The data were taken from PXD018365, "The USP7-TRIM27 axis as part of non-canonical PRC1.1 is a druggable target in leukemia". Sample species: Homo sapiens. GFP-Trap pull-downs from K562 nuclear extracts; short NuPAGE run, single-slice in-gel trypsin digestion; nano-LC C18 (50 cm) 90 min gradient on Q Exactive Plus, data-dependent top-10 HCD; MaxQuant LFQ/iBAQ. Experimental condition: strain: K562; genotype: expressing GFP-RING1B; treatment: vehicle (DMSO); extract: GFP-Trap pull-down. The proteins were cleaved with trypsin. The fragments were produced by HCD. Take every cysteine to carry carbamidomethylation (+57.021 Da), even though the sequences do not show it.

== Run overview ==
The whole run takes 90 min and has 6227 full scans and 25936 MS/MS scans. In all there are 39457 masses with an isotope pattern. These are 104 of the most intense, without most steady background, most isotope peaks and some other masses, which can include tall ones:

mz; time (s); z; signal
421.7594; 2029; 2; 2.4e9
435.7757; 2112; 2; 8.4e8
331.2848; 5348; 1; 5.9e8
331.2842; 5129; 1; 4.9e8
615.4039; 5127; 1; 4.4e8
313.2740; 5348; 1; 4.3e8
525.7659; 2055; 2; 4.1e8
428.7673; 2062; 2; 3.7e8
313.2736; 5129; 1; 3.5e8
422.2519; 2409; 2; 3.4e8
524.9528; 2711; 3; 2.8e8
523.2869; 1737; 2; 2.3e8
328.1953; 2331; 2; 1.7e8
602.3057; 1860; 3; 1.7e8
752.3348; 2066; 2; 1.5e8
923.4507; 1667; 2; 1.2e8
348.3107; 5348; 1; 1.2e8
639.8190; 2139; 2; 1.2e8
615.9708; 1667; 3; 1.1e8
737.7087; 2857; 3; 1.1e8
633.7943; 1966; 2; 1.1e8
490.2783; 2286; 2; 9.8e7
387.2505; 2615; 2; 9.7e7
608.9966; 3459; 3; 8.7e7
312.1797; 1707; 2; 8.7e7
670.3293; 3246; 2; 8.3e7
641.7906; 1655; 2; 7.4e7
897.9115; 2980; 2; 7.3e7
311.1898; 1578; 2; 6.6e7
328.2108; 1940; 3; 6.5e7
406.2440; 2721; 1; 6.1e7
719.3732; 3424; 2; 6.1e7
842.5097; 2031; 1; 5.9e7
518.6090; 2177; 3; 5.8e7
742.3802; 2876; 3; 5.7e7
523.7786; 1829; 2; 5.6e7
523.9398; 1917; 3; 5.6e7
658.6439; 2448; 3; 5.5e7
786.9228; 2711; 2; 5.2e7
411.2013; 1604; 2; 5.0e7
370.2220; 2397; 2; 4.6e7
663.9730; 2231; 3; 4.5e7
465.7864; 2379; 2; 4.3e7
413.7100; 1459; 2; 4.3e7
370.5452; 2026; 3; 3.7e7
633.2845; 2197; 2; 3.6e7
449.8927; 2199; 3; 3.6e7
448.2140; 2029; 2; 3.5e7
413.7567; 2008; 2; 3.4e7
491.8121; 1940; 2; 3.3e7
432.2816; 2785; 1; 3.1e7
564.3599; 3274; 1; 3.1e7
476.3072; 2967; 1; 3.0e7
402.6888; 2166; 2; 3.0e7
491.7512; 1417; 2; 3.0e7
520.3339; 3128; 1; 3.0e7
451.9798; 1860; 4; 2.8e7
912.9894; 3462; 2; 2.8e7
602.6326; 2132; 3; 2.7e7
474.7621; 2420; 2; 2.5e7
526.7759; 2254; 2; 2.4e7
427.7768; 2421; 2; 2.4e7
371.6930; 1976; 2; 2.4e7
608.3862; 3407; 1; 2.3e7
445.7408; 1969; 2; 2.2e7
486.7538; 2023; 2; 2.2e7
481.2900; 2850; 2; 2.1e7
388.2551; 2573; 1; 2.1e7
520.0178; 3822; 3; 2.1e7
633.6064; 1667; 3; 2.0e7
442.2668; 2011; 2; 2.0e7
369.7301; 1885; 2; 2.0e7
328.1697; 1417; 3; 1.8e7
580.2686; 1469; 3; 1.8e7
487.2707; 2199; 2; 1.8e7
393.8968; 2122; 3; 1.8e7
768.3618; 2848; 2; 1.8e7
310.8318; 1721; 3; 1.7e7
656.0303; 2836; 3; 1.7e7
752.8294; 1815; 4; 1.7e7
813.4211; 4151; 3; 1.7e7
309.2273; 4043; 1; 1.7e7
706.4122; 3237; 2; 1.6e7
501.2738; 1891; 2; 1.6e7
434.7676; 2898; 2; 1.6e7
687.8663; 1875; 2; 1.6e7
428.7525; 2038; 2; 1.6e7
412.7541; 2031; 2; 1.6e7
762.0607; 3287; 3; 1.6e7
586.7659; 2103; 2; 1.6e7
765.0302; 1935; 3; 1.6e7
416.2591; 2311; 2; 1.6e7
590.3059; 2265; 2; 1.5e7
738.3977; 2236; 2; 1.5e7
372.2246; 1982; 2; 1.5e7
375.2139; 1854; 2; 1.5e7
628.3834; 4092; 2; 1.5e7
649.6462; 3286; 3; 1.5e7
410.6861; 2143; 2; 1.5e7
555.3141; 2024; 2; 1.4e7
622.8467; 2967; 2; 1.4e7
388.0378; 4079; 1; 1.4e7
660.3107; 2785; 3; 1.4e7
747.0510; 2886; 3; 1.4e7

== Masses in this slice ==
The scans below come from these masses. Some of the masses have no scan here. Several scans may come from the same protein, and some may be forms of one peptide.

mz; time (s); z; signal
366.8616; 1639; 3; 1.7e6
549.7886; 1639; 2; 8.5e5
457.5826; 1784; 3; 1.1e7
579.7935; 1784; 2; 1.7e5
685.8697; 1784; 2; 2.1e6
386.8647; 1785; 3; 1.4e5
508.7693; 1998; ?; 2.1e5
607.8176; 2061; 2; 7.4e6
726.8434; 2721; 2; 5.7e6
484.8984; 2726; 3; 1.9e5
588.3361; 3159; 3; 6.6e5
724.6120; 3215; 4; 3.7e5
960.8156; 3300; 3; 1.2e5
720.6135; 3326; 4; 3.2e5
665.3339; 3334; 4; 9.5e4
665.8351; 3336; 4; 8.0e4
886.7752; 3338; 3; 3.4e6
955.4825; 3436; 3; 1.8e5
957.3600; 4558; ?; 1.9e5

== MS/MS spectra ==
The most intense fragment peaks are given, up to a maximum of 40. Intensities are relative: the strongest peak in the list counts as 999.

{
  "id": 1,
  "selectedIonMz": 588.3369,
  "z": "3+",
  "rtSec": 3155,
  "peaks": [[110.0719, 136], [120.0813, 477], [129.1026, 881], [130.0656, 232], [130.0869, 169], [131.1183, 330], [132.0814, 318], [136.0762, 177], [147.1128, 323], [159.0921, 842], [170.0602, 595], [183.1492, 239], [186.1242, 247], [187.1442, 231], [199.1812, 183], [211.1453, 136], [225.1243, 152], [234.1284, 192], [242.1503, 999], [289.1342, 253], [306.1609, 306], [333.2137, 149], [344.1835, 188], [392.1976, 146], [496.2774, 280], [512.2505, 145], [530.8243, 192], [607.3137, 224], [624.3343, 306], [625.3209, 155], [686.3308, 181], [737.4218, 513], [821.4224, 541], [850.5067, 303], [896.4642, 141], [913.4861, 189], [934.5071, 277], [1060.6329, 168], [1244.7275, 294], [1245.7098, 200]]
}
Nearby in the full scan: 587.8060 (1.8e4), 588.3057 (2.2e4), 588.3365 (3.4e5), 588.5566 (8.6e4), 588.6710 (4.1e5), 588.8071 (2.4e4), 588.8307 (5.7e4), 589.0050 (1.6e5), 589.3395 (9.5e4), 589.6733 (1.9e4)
Top hit: WFGKPSPLLLQYSVK (0.99)
Protein: Polycomb group RING finger protein 1 (PCGF1, Q9BSM1)
Marked peaks:
mz,ion
147.1128,y1+
333.2137,y3+
496.2774,y4+
624.3343,y5+
737.4218,y6+
850.5067,y7+
1060.6329,y9+
530.8243,y9++
1244.7275,y11+
913.4861,b8+
129.1026,y1-H2O+
130.0869,y1-NH3+
607.3137,y5-NH3+
686.3308,b6-NH3+
392.1976,b7-NH3++
896.4642,b8-NH3+
306.1609,a2+
183.1492,internal PL-CO
186.1242,internal GK
211.1453,internal PL
242.1503,internal LQ
120.0813,F immonium
136.0762,Y immonium
159.0921,W immonium

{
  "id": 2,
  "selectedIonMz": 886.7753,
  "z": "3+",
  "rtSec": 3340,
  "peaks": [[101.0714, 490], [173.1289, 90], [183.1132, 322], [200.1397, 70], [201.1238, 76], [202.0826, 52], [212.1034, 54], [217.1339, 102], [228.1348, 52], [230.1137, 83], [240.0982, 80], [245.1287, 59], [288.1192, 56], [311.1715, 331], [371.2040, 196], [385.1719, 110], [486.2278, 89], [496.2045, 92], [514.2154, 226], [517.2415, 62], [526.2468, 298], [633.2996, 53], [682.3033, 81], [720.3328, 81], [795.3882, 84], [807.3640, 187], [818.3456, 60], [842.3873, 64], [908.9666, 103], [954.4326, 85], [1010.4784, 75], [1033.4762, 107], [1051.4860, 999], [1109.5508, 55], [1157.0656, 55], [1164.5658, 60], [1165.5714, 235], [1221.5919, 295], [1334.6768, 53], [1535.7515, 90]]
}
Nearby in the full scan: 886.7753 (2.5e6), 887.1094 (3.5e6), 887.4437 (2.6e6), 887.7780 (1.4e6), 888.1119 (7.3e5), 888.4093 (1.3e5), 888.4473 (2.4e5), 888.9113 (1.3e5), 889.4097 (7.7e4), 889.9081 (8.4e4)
Top hit: VTQPTGEEPALSNLGLPFSSFDHSK (0.99)
Protein: Polycomb group RING finger protein 1 (PCGF1, Q9BSM1)
Marked peaks:
mz,ion
371.2040,y3+
486.2278,y4+
633.2996,y5+
720.3328,y6+
807.3640,y7+
954.4326,y8+
1051.4860,y9+
526.2468,y9++
1164.5658,y10+
1221.5919,y11+
1334.6768,y12+
1535.7515,y14+
908.9666,y17++
1165.5714,y22++
201.1238,b2+
842.3873,b8+
1010.4784,b10+
1033.4762,y9-H2O+
517.2415,y9-H2O++
1157.0656,y22-NH3++
183.1132,b2-H2O+
311.1715,b3-H2O+
173.1289,a2+
200.1397,internal NL-CO
202.0826,internal SN
212.1034,internal TQ-H2O
217.1339,internal PF-CO
228.1348,internal NL
230.1137,internal TQ
245.1287,internal PF
288.1192,internal TGE
385.1719,internal PTGE
514.2154,internal PTGEE
101.0714,Q immonium

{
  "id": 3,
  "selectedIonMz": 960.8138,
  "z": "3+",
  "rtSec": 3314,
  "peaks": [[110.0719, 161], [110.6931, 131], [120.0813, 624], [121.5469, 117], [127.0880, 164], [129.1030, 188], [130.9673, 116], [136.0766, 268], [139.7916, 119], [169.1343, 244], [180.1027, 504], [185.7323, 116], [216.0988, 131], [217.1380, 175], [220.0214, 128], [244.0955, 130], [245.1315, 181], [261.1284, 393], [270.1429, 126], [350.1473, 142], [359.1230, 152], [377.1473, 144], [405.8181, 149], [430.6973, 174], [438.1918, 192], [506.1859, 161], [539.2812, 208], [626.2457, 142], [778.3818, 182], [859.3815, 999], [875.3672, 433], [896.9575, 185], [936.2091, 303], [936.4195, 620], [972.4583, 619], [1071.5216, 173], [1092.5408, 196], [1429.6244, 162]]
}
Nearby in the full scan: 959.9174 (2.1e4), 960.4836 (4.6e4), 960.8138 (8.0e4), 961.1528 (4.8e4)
Top hit: LM(ox)LNPQHVQLLFDNEVLPDHMTMK with an M+1 precursor (0.80)
Protein: Polycomb group RING finger protein 1 (PCGF1, Q9BSM1), if the peptide is right
Marked peaks:
mz,ion
859.3815,y7+
972.4583,y8+
1071.5216,y9+
1429.6244,y12+
261.1284,b2+
539.2812,b9++
129.1030,y1-H2O+
350.1473,internal PDH
377.1473,internal FDN
506.1859,internal FDNE
110.0719,H immonium
120.0813,F immonium

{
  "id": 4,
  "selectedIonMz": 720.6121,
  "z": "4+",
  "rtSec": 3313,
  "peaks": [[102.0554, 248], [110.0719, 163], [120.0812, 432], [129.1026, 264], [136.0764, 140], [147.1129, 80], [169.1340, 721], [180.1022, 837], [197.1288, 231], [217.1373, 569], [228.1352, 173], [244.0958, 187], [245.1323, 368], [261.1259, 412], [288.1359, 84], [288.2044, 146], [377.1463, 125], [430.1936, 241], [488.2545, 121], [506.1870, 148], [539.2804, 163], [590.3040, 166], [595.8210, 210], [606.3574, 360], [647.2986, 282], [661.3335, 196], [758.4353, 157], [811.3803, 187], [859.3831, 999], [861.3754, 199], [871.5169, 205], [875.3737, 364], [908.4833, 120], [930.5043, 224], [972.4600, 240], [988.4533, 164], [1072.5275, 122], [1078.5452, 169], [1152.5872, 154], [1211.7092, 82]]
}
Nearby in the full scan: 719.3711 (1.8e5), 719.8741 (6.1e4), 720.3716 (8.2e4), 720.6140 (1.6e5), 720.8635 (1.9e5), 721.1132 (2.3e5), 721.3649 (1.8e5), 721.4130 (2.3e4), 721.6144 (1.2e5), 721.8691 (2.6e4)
Top hit: LM(ox)LNPQHVQLLFDNEVLPDHMTMK (0.90)
Protein: Polycomb group RING finger protein 1 (PCGF1, Q9BSM1)
Marked peaks:
mz,ion
147.1129,y1+
647.2986,y5+
859.3831,y7+
430.1936,y7++
972.4600,y8+
261.1259,b2+
488.2545,b4+
539.2804,b9++
595.8210,b10++
129.1026,y1-H2O+
197.1288,b2-CH4SO+
377.1463,internal FDN
506.1870,internal FDNE
590.3040,internal PQHVQ
102.0554,E immonium
110.0719,H immonium
120.0812,F immonium

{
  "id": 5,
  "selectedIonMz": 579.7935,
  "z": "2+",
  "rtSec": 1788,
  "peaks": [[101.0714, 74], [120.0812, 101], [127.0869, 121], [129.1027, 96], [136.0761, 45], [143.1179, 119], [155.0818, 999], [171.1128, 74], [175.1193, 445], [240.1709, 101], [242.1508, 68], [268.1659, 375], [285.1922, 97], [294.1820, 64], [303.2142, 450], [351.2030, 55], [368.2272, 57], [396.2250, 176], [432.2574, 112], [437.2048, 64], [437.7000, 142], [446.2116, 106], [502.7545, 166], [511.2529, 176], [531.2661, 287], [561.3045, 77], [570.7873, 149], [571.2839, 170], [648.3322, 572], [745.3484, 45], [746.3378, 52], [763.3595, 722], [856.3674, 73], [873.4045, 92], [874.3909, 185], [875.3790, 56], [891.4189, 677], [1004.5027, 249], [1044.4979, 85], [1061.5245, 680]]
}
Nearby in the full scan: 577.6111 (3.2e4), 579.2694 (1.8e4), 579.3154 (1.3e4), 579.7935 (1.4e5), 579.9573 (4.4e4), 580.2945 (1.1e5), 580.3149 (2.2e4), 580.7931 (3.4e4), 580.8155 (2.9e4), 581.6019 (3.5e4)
Top hit: PGLQDSEEKR (0.99)
Protein: Polycomb group RING finger protein 1 (PCGF1, Q9BSM1)
Marked peaks:
mz,ion
175.1193,y1+
303.2142,y2+
432.2574,y3+
561.3045,y4+
648.3322,y5+
763.3595,y6+
891.4189,y7+
446.2116,y7++
1004.5027,y8+
502.7545,y8++
1061.5245,y9+
531.2661,y9++
155.0818,b2+
268.1659,b3+
396.2250,b4+
511.2529,b5+
856.3674,b8+
745.3484,y6-H2O+
746.3378,y6-NH3+
873.4045,y7-H2O+
874.3909,y7-NH3+
437.2048,y7-H2O++
437.7000,y7-NH3++
1044.4979,y9-NH3+
127.0869,a2+
240.1709,a3+
368.2272,a4+
570.7873,precursor-H2O++
571.2839,precursor-NH3++
143.1179,internal GL-CO
171.1128,internal GL
242.1508,internal LQ
101.0714,Q immonium

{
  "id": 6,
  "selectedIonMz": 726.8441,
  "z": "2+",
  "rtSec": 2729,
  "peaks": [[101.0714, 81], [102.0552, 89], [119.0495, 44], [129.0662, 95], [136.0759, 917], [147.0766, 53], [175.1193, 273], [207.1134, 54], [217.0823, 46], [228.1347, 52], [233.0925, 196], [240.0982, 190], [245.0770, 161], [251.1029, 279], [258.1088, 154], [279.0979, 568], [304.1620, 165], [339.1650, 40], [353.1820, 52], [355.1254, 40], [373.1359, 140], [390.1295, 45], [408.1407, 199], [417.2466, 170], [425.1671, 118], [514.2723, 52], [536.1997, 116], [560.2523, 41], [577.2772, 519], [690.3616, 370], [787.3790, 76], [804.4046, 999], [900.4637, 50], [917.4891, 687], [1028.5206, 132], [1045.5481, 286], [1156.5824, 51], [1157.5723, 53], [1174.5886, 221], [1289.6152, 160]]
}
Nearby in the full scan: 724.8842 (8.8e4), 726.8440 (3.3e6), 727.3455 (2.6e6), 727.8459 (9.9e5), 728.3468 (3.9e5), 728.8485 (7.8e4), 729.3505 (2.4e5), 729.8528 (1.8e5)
Top hit: YDEQLNLCLER (0.99)
Protein: Polycomb group RING finger protein 1 (PCGF1, Q9BSM1)
Marked peaks:
mz,ion
175.1193,y1+
304.1620,y2+
417.2466,y3+
577.2772,y4+
690.3616,y5+
804.4046,y6+
917.4891,y7+
1045.5481,y8+
1174.5886,y9+
1289.6152,y10+
279.0979,b2+
408.1407,b3+
536.1997,b4+
560.2523,y4-NH3+
787.3790,y6-NH3+
900.4637,y7-NH3+
1028.5206,y8-NH3+
514.2723,y8-H2O++
1156.5824,y9-H2O+
1157.5723,y9-NH3+
390.1295,b3-H2O+
251.1029,a2+
217.0823,internal DE-CO
228.1347,internal LN
240.0982,internal EQ-H2O
245.0770,internal DE
258.1088,internal EQ
355.1254,internal DEQ-H2O
373.1359,internal DEQ
101.0714,Q immonium
102.0552,E immonium
136.0759,Y immonium

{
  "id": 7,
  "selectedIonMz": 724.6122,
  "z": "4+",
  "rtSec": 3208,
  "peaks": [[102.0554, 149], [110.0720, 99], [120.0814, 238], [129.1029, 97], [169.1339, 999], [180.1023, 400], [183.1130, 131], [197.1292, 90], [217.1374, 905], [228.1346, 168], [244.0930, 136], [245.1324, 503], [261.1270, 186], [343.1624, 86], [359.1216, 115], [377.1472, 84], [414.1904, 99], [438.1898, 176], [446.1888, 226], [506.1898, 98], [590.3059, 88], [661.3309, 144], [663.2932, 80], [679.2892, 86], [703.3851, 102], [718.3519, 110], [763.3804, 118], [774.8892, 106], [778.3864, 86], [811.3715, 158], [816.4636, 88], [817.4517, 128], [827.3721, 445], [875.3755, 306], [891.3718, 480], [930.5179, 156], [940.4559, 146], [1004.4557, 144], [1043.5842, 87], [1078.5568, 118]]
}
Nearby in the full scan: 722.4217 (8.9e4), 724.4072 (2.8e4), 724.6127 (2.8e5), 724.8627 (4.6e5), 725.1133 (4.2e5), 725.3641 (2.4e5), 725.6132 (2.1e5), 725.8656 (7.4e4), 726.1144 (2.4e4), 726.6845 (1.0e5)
Top hit: LMLNPQHVQLLFDNEVLPDHM(ox)TM(ox)K (0.60)
Protein: Polycomb group RING finger protein 1 (PCGF1, Q9BSM1), if the peptide is right
Marked peaks:
mz,ion
679.2892,y5+
891.3718,y7+
446.1888,y7++
1004.4557,y8+
245.1324,b2+
129.1029,y1-H2O+
827.3721,y7-CH4SO+
414.1904,y7-CH4SO++
940.4559,y8-CH4SO+
217.1374,a2+
343.1624,internal NEV
359.1216,internal DNE
377.1472,internal FDN
506.1898,internal FDNE
590.3059,internal PQHVQ
703.3851,internal PQHVQL
102.0554,E immonium
110.0720,H immonium
120.0814,F immonium

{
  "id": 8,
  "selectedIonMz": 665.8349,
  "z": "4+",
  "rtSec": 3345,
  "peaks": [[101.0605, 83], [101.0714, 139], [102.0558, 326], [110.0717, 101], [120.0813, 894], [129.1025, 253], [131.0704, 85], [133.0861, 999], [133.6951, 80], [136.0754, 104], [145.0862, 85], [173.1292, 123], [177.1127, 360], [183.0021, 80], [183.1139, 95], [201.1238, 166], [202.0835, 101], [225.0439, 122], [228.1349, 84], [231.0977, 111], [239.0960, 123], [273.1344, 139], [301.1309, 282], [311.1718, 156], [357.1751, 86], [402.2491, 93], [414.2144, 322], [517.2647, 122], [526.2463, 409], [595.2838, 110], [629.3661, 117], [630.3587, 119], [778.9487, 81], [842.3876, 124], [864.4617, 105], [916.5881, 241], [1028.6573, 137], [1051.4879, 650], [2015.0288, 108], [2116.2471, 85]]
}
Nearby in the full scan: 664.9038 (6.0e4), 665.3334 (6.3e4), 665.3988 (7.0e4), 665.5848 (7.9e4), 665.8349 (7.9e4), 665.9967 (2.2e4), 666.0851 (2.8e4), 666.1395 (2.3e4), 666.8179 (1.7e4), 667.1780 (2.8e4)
Top hit: VTQPTGEEPALSNLGLPFSSFDHSK with an M+2 precursor (0.60)
Protein: Polycomb group RING finger protein 1 (PCGF1, Q9BSM1), if the peptide is right
Marked peaks:
mz,ion
1051.4879,y9+
526.2463,y9++
201.1238,b2+
842.3876,b8+
129.1025,y1-H2O+
183.1139,b2-H2O+
311.1718,b3-H2O+
173.1292,a2+
101.0714,Q immonium
102.0558,E immonium
110.0717,H immonium
120.0813,F immonium

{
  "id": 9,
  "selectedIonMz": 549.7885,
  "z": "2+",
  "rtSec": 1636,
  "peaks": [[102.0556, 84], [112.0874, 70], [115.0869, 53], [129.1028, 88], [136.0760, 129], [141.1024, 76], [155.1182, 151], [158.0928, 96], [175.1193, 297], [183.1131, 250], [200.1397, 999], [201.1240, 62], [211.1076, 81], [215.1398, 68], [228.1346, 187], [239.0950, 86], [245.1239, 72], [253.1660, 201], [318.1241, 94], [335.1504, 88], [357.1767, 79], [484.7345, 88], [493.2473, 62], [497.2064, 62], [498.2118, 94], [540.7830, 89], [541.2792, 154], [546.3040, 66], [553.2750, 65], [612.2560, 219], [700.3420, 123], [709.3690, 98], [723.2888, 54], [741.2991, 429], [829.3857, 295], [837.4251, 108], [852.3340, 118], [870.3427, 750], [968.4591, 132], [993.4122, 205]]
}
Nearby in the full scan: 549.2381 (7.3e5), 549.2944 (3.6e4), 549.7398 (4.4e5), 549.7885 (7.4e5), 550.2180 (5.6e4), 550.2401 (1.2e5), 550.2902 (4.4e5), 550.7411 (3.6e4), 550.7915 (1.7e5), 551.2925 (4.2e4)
Top hit: IREFYQSR (0.99)
Protein: Polycomb group RING finger protein 1 (PCGF1, Q9BSM1)
Marked peaks:
mz,ion
175.1193,y1+
553.2750,y4+
700.3420,y5+
829.3857,y6+
493.2473,y7++
546.3040,b4+
709.3690,b5+
837.4251,b6+
158.0928,y1-NH3+
245.1239,y2-NH3+
968.4591,y7-NH3+
484.7345,y7-NH3++
253.1660,b2-NH3+
540.7830,precursor-H2O++
541.2792,precursor-NH3++
102.0556,E immonium
112.0874,R-NH3 immonium
136.0760,Y immonium

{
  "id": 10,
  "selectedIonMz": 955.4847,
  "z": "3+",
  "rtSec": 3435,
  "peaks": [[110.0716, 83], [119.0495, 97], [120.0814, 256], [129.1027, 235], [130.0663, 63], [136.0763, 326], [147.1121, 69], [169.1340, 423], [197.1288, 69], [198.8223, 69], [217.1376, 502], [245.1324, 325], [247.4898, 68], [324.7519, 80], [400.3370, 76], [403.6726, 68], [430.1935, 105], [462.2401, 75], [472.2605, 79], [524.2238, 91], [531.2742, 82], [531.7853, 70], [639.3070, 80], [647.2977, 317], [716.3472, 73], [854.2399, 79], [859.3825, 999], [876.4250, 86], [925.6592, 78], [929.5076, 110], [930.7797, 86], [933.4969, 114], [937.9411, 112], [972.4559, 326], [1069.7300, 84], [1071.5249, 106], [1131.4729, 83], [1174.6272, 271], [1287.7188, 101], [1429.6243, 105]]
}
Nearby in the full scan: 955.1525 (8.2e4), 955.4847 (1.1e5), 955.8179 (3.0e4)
Top hit: LMLNPQHVQLLFDNEVLPDHMTMK with an M+1 precursor (0.98)
Protein: Polycomb group RING finger protein 1 (PCGF1, Q9BSM1)
Marked peaks:
mz,ion
147.1121,y1+
647.2977,y5+
859.3825,y7+
430.1935,y7++
972.4559,y8+
1071.5249,y9+
1429.6243,y12+
245.1324,b2+
472.2605,b4+
933.4969,b8+
531.2742,b9++
1174.6272,b10+
1287.7188,b11+
129.1027,y1-H2O+
217.1376,a2+
110.0716,H immonium
120.0814,F immonium

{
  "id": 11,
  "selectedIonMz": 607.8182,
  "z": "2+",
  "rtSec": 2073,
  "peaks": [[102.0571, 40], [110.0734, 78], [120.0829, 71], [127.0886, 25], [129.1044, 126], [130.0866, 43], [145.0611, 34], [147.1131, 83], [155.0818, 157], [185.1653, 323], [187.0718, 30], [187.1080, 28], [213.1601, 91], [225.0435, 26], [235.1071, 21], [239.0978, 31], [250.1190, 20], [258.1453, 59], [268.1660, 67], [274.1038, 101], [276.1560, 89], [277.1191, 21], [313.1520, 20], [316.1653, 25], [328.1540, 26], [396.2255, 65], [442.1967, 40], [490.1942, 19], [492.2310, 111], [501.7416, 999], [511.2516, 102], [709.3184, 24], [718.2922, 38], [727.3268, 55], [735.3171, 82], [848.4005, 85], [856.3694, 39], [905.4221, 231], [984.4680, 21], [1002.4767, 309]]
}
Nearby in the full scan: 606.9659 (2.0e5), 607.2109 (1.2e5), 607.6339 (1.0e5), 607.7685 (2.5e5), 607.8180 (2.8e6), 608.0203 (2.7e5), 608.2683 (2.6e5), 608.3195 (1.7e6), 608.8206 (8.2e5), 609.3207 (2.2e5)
Top hit: LVPGLQDSEEK (0.99)
Protein: Polycomb group RING finger protein 1 (PCGF1, Q9BSM1)
Marked peaks:
mz,ion
147.1131,y1+
276.1560,y2+
492.2310,y4+
735.3171,y6+
848.4005,y7+
905.4221,y8+
1002.4767,y9+
501.7416,y9++
213.1601,b2+
130.0866,y1-NH3+
258.1453,y2-H2O+
718.2922,y6-NH3+
984.4680,y9-H2O+
185.1653,a2+
155.0818,internal PG
268.1660,internal PGL
396.2255,internal PGLQ
511.2516,internal PGLQD

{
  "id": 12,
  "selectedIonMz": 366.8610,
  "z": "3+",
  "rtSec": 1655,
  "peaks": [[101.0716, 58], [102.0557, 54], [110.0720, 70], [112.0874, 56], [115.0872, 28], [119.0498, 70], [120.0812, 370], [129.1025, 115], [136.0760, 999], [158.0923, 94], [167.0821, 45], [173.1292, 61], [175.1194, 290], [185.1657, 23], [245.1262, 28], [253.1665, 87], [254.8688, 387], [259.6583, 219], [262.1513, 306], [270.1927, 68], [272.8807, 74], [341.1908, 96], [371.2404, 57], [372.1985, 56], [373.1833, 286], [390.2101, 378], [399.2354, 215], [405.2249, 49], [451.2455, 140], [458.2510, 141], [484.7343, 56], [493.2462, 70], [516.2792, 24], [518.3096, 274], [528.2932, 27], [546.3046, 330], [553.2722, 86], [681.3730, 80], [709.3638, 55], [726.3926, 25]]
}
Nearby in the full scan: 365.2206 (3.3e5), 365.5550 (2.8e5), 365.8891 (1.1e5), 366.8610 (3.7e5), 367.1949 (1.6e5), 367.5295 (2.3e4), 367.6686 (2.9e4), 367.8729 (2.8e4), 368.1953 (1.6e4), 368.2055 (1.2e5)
Same neutral mass as scan 9, in a different charge state and at about the same time. Shared peaks include scan 9's b4+, b5+, y1+, y4+ and y7++.
Top hit: IREFYQSR (0.99)
Protein: Polycomb group RING finger protein 1 (PCGF1, Q9BSM1)
Marked peaks:
mz,ion
175.1194,y1+
262.1513,y2+
390.2101,y3+
553.2722,y4+
493.2462,y7++
270.1927,b2+
399.2354,b3+
546.3046,b4+
709.3638,b5+
158.0923,y1-NH3+
245.1262,y2-NH3+
372.1985,y3-H2O+
373.1833,y3-NH3+
484.7343,y7-NH3++
253.1665,b2-NH3+
528.2932,b4-H2O+
371.2404,a3+
518.3096,a4+
681.3730,a5+
101.0716,Q immonium
102.0557,E immonium
112.0874,R-NH3 immonium
120.0812,F immonium
136.0760,Y immonium

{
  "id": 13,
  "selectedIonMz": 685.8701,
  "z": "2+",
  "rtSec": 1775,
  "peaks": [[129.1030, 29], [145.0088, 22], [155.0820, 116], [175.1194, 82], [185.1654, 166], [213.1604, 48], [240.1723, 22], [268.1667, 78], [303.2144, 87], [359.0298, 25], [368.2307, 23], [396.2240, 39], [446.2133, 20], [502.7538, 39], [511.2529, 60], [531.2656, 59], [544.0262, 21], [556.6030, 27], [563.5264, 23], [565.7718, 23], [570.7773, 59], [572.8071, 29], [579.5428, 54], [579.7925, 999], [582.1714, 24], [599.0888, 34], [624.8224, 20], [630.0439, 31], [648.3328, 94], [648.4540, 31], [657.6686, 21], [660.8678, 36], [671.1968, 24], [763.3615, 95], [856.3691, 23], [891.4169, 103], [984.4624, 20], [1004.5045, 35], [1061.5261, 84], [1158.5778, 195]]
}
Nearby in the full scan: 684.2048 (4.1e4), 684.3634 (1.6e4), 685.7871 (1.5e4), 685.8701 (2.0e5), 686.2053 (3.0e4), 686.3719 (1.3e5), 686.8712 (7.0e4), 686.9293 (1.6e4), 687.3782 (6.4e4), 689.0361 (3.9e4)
Against scan 11, this peptide measures about 156.10 Da heavier. Recurring here: that scan's b2+. Shifted by that mass: scan 11's y1+ to 303.2144 (y2+ here), y4+ to 648.3328 (y5+ here), y6+ to 891.4169 (y7+ here), y7+ to 1004.5045 (y8+ here), y8+ to 1061.5261 (y9+ here).
Top hit: LVPGLQDSEEKR (0.99)
Protein: Polycomb group RING finger protein 1 (PCGF1, Q9BSM1)
Marked peaks:
mz,ion
175.1194,y1+
303.2144,y2+
648.3328,y5+
763.3615,y6+
891.4169,y7+
446.2133,y7++
1004.5045,y8+
502.7538,y8++
1061.5261,y9+
531.2656,y9++
1158.5778,y10+
579.7925,y10++
213.1604,b2+
185.1654,a2+
155.0820,internal PG
268.1667,internal PGL
396.2240,internal PGLQ
511.2529,internal PGLQD

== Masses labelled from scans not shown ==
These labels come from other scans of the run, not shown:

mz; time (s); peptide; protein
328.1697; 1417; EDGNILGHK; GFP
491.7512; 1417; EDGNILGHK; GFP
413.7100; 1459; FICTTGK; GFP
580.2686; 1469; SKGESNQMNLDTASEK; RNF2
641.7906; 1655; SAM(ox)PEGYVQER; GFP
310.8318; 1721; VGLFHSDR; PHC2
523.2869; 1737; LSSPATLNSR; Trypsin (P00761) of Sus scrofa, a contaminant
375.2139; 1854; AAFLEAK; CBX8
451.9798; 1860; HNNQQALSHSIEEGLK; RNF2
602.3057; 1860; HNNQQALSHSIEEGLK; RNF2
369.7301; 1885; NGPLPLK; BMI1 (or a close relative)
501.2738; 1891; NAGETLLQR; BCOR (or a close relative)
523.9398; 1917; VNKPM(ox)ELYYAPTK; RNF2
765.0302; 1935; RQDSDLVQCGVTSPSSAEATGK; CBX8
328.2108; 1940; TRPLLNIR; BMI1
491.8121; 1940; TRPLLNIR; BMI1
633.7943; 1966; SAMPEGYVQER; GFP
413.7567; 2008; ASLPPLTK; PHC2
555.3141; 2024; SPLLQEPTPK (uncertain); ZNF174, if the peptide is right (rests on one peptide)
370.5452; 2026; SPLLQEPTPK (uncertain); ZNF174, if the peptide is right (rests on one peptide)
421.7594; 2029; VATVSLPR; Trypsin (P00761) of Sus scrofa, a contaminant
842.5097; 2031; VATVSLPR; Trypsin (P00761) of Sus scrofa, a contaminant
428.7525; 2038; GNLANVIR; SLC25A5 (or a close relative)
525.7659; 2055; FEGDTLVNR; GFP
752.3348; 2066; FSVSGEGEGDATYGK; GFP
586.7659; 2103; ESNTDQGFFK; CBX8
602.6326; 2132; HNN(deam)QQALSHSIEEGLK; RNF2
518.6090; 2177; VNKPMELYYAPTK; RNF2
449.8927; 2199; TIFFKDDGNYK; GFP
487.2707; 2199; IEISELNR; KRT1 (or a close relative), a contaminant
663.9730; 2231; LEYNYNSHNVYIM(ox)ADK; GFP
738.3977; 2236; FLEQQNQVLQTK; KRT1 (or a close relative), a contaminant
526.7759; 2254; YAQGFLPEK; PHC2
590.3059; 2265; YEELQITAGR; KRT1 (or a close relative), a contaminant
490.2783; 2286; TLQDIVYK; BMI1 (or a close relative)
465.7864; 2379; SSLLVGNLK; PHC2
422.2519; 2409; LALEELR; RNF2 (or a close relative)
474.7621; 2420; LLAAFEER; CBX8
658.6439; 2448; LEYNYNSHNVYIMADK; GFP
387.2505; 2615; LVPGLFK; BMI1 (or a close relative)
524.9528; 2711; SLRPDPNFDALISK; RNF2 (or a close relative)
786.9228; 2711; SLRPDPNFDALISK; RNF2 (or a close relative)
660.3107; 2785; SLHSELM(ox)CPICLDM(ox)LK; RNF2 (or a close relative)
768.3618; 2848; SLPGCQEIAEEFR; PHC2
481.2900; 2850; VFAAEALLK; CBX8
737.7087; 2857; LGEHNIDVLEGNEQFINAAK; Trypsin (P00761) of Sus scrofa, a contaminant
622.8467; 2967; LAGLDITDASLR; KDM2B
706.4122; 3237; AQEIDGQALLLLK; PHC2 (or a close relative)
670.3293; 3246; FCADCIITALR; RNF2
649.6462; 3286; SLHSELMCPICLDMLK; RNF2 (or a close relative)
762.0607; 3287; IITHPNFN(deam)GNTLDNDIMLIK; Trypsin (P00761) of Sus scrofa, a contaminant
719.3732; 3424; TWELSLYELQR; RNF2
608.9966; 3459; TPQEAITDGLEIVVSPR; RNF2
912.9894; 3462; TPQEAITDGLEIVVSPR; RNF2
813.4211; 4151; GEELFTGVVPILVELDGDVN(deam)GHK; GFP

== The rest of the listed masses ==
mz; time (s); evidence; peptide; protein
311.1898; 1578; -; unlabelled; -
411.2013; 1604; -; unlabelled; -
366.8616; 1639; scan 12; IREFYQSR; PCGF1
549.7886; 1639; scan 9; IREFYQSR; PCGF1
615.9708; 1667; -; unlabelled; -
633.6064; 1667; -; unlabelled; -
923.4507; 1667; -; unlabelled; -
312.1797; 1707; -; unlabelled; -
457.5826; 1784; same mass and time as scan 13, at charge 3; LVPGLQDSEEKR; PCGF1
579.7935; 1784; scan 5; PGLQDSEEKR; PCGF1
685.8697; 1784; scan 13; LVPGLQDSEEKR; PCGF1
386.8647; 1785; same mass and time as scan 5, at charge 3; PGLQDSEEKR; PCGF1
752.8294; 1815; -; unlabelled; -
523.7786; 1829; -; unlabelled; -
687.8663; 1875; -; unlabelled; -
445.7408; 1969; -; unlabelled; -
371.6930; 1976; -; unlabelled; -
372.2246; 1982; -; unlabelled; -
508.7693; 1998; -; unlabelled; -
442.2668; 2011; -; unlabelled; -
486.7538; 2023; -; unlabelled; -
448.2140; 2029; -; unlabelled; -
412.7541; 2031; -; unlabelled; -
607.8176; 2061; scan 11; LVPGLQDSEEK; PCGF1
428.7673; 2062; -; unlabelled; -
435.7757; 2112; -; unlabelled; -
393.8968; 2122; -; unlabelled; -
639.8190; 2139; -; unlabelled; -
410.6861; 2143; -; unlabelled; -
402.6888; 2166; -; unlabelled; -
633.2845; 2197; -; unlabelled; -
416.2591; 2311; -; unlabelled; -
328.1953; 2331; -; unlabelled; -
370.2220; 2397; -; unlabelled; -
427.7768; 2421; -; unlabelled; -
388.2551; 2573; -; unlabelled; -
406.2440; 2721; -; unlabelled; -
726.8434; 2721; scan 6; YDEQLNLCLER; PCGF1
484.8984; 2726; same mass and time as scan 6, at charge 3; YDEQLNLCLER; PCGF1
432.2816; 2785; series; probably a PEG-type polymer or detergent, one of a series with steps of C2H4O; -
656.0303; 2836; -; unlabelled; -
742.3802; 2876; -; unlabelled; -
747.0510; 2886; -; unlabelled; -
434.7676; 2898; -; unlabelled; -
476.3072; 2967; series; probably a PEG-type polymer or detergent, one of a series with steps of C2H4O; -
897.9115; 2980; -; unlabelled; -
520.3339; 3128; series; probably a PEG-type polymer or detergent, one of a series with steps of C2H4O; -
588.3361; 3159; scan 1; WFGKPSPLLLQYSVK; PCGF1
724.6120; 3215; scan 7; LMLNPQHVQLLFDNEVLPDHM(ox)TM(ox)K (uncertain); PCGF1, if the peptide is right
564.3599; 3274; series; probably a PEG-type polymer or detergent, one of a series with steps of C2H4O; -
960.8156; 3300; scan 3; LM(ox)LNPQHVQLLFDNEVLPDHMTMK with an M+1 precursor (uncertain); PCGF1, if the peptide is right
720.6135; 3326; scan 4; LM(ox)LNPQHVQLLFDNEVLPDHMTMK; PCGF1
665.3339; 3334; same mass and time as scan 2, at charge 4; VTQPTGEEPALSNLGLPFSSFDHSK; PCGF1
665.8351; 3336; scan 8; VTQPTGEEPALSNLGLPFSSFDHSK with an M+2 precursor (uncertain); PCGF1, if the peptide is right
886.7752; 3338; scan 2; VTQPTGEEPALSNLGLPFSSFDHSK; PCGF1
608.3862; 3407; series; probably a PEG-type polymer or detergent, one of a series with steps of C2H4O; -
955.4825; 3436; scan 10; LMLNPQHVQLLFDNEVLPDHMTMK with an M+1 precursor; PCGF1
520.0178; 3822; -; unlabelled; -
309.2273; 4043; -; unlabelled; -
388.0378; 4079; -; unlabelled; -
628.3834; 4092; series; probably a PEG-type polymer or detergent, one of a series with steps of C2H4O; -
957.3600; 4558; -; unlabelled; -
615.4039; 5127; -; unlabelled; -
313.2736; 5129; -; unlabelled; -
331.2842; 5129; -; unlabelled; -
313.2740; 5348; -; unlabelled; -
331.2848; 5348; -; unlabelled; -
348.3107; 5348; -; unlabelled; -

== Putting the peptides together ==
- Scans 1, 2, 4, 5, 6, 9, 10, 11, 12 and 13: 8 peptides of Polycomb group RING finger protein 1 (PCGF1, Q9BSM1). These scans cover residues 111-130, 135-159, 165-175, 211-234 and 241-255 of its 259 residues. Scans 3, 7 and 8 may belong here too.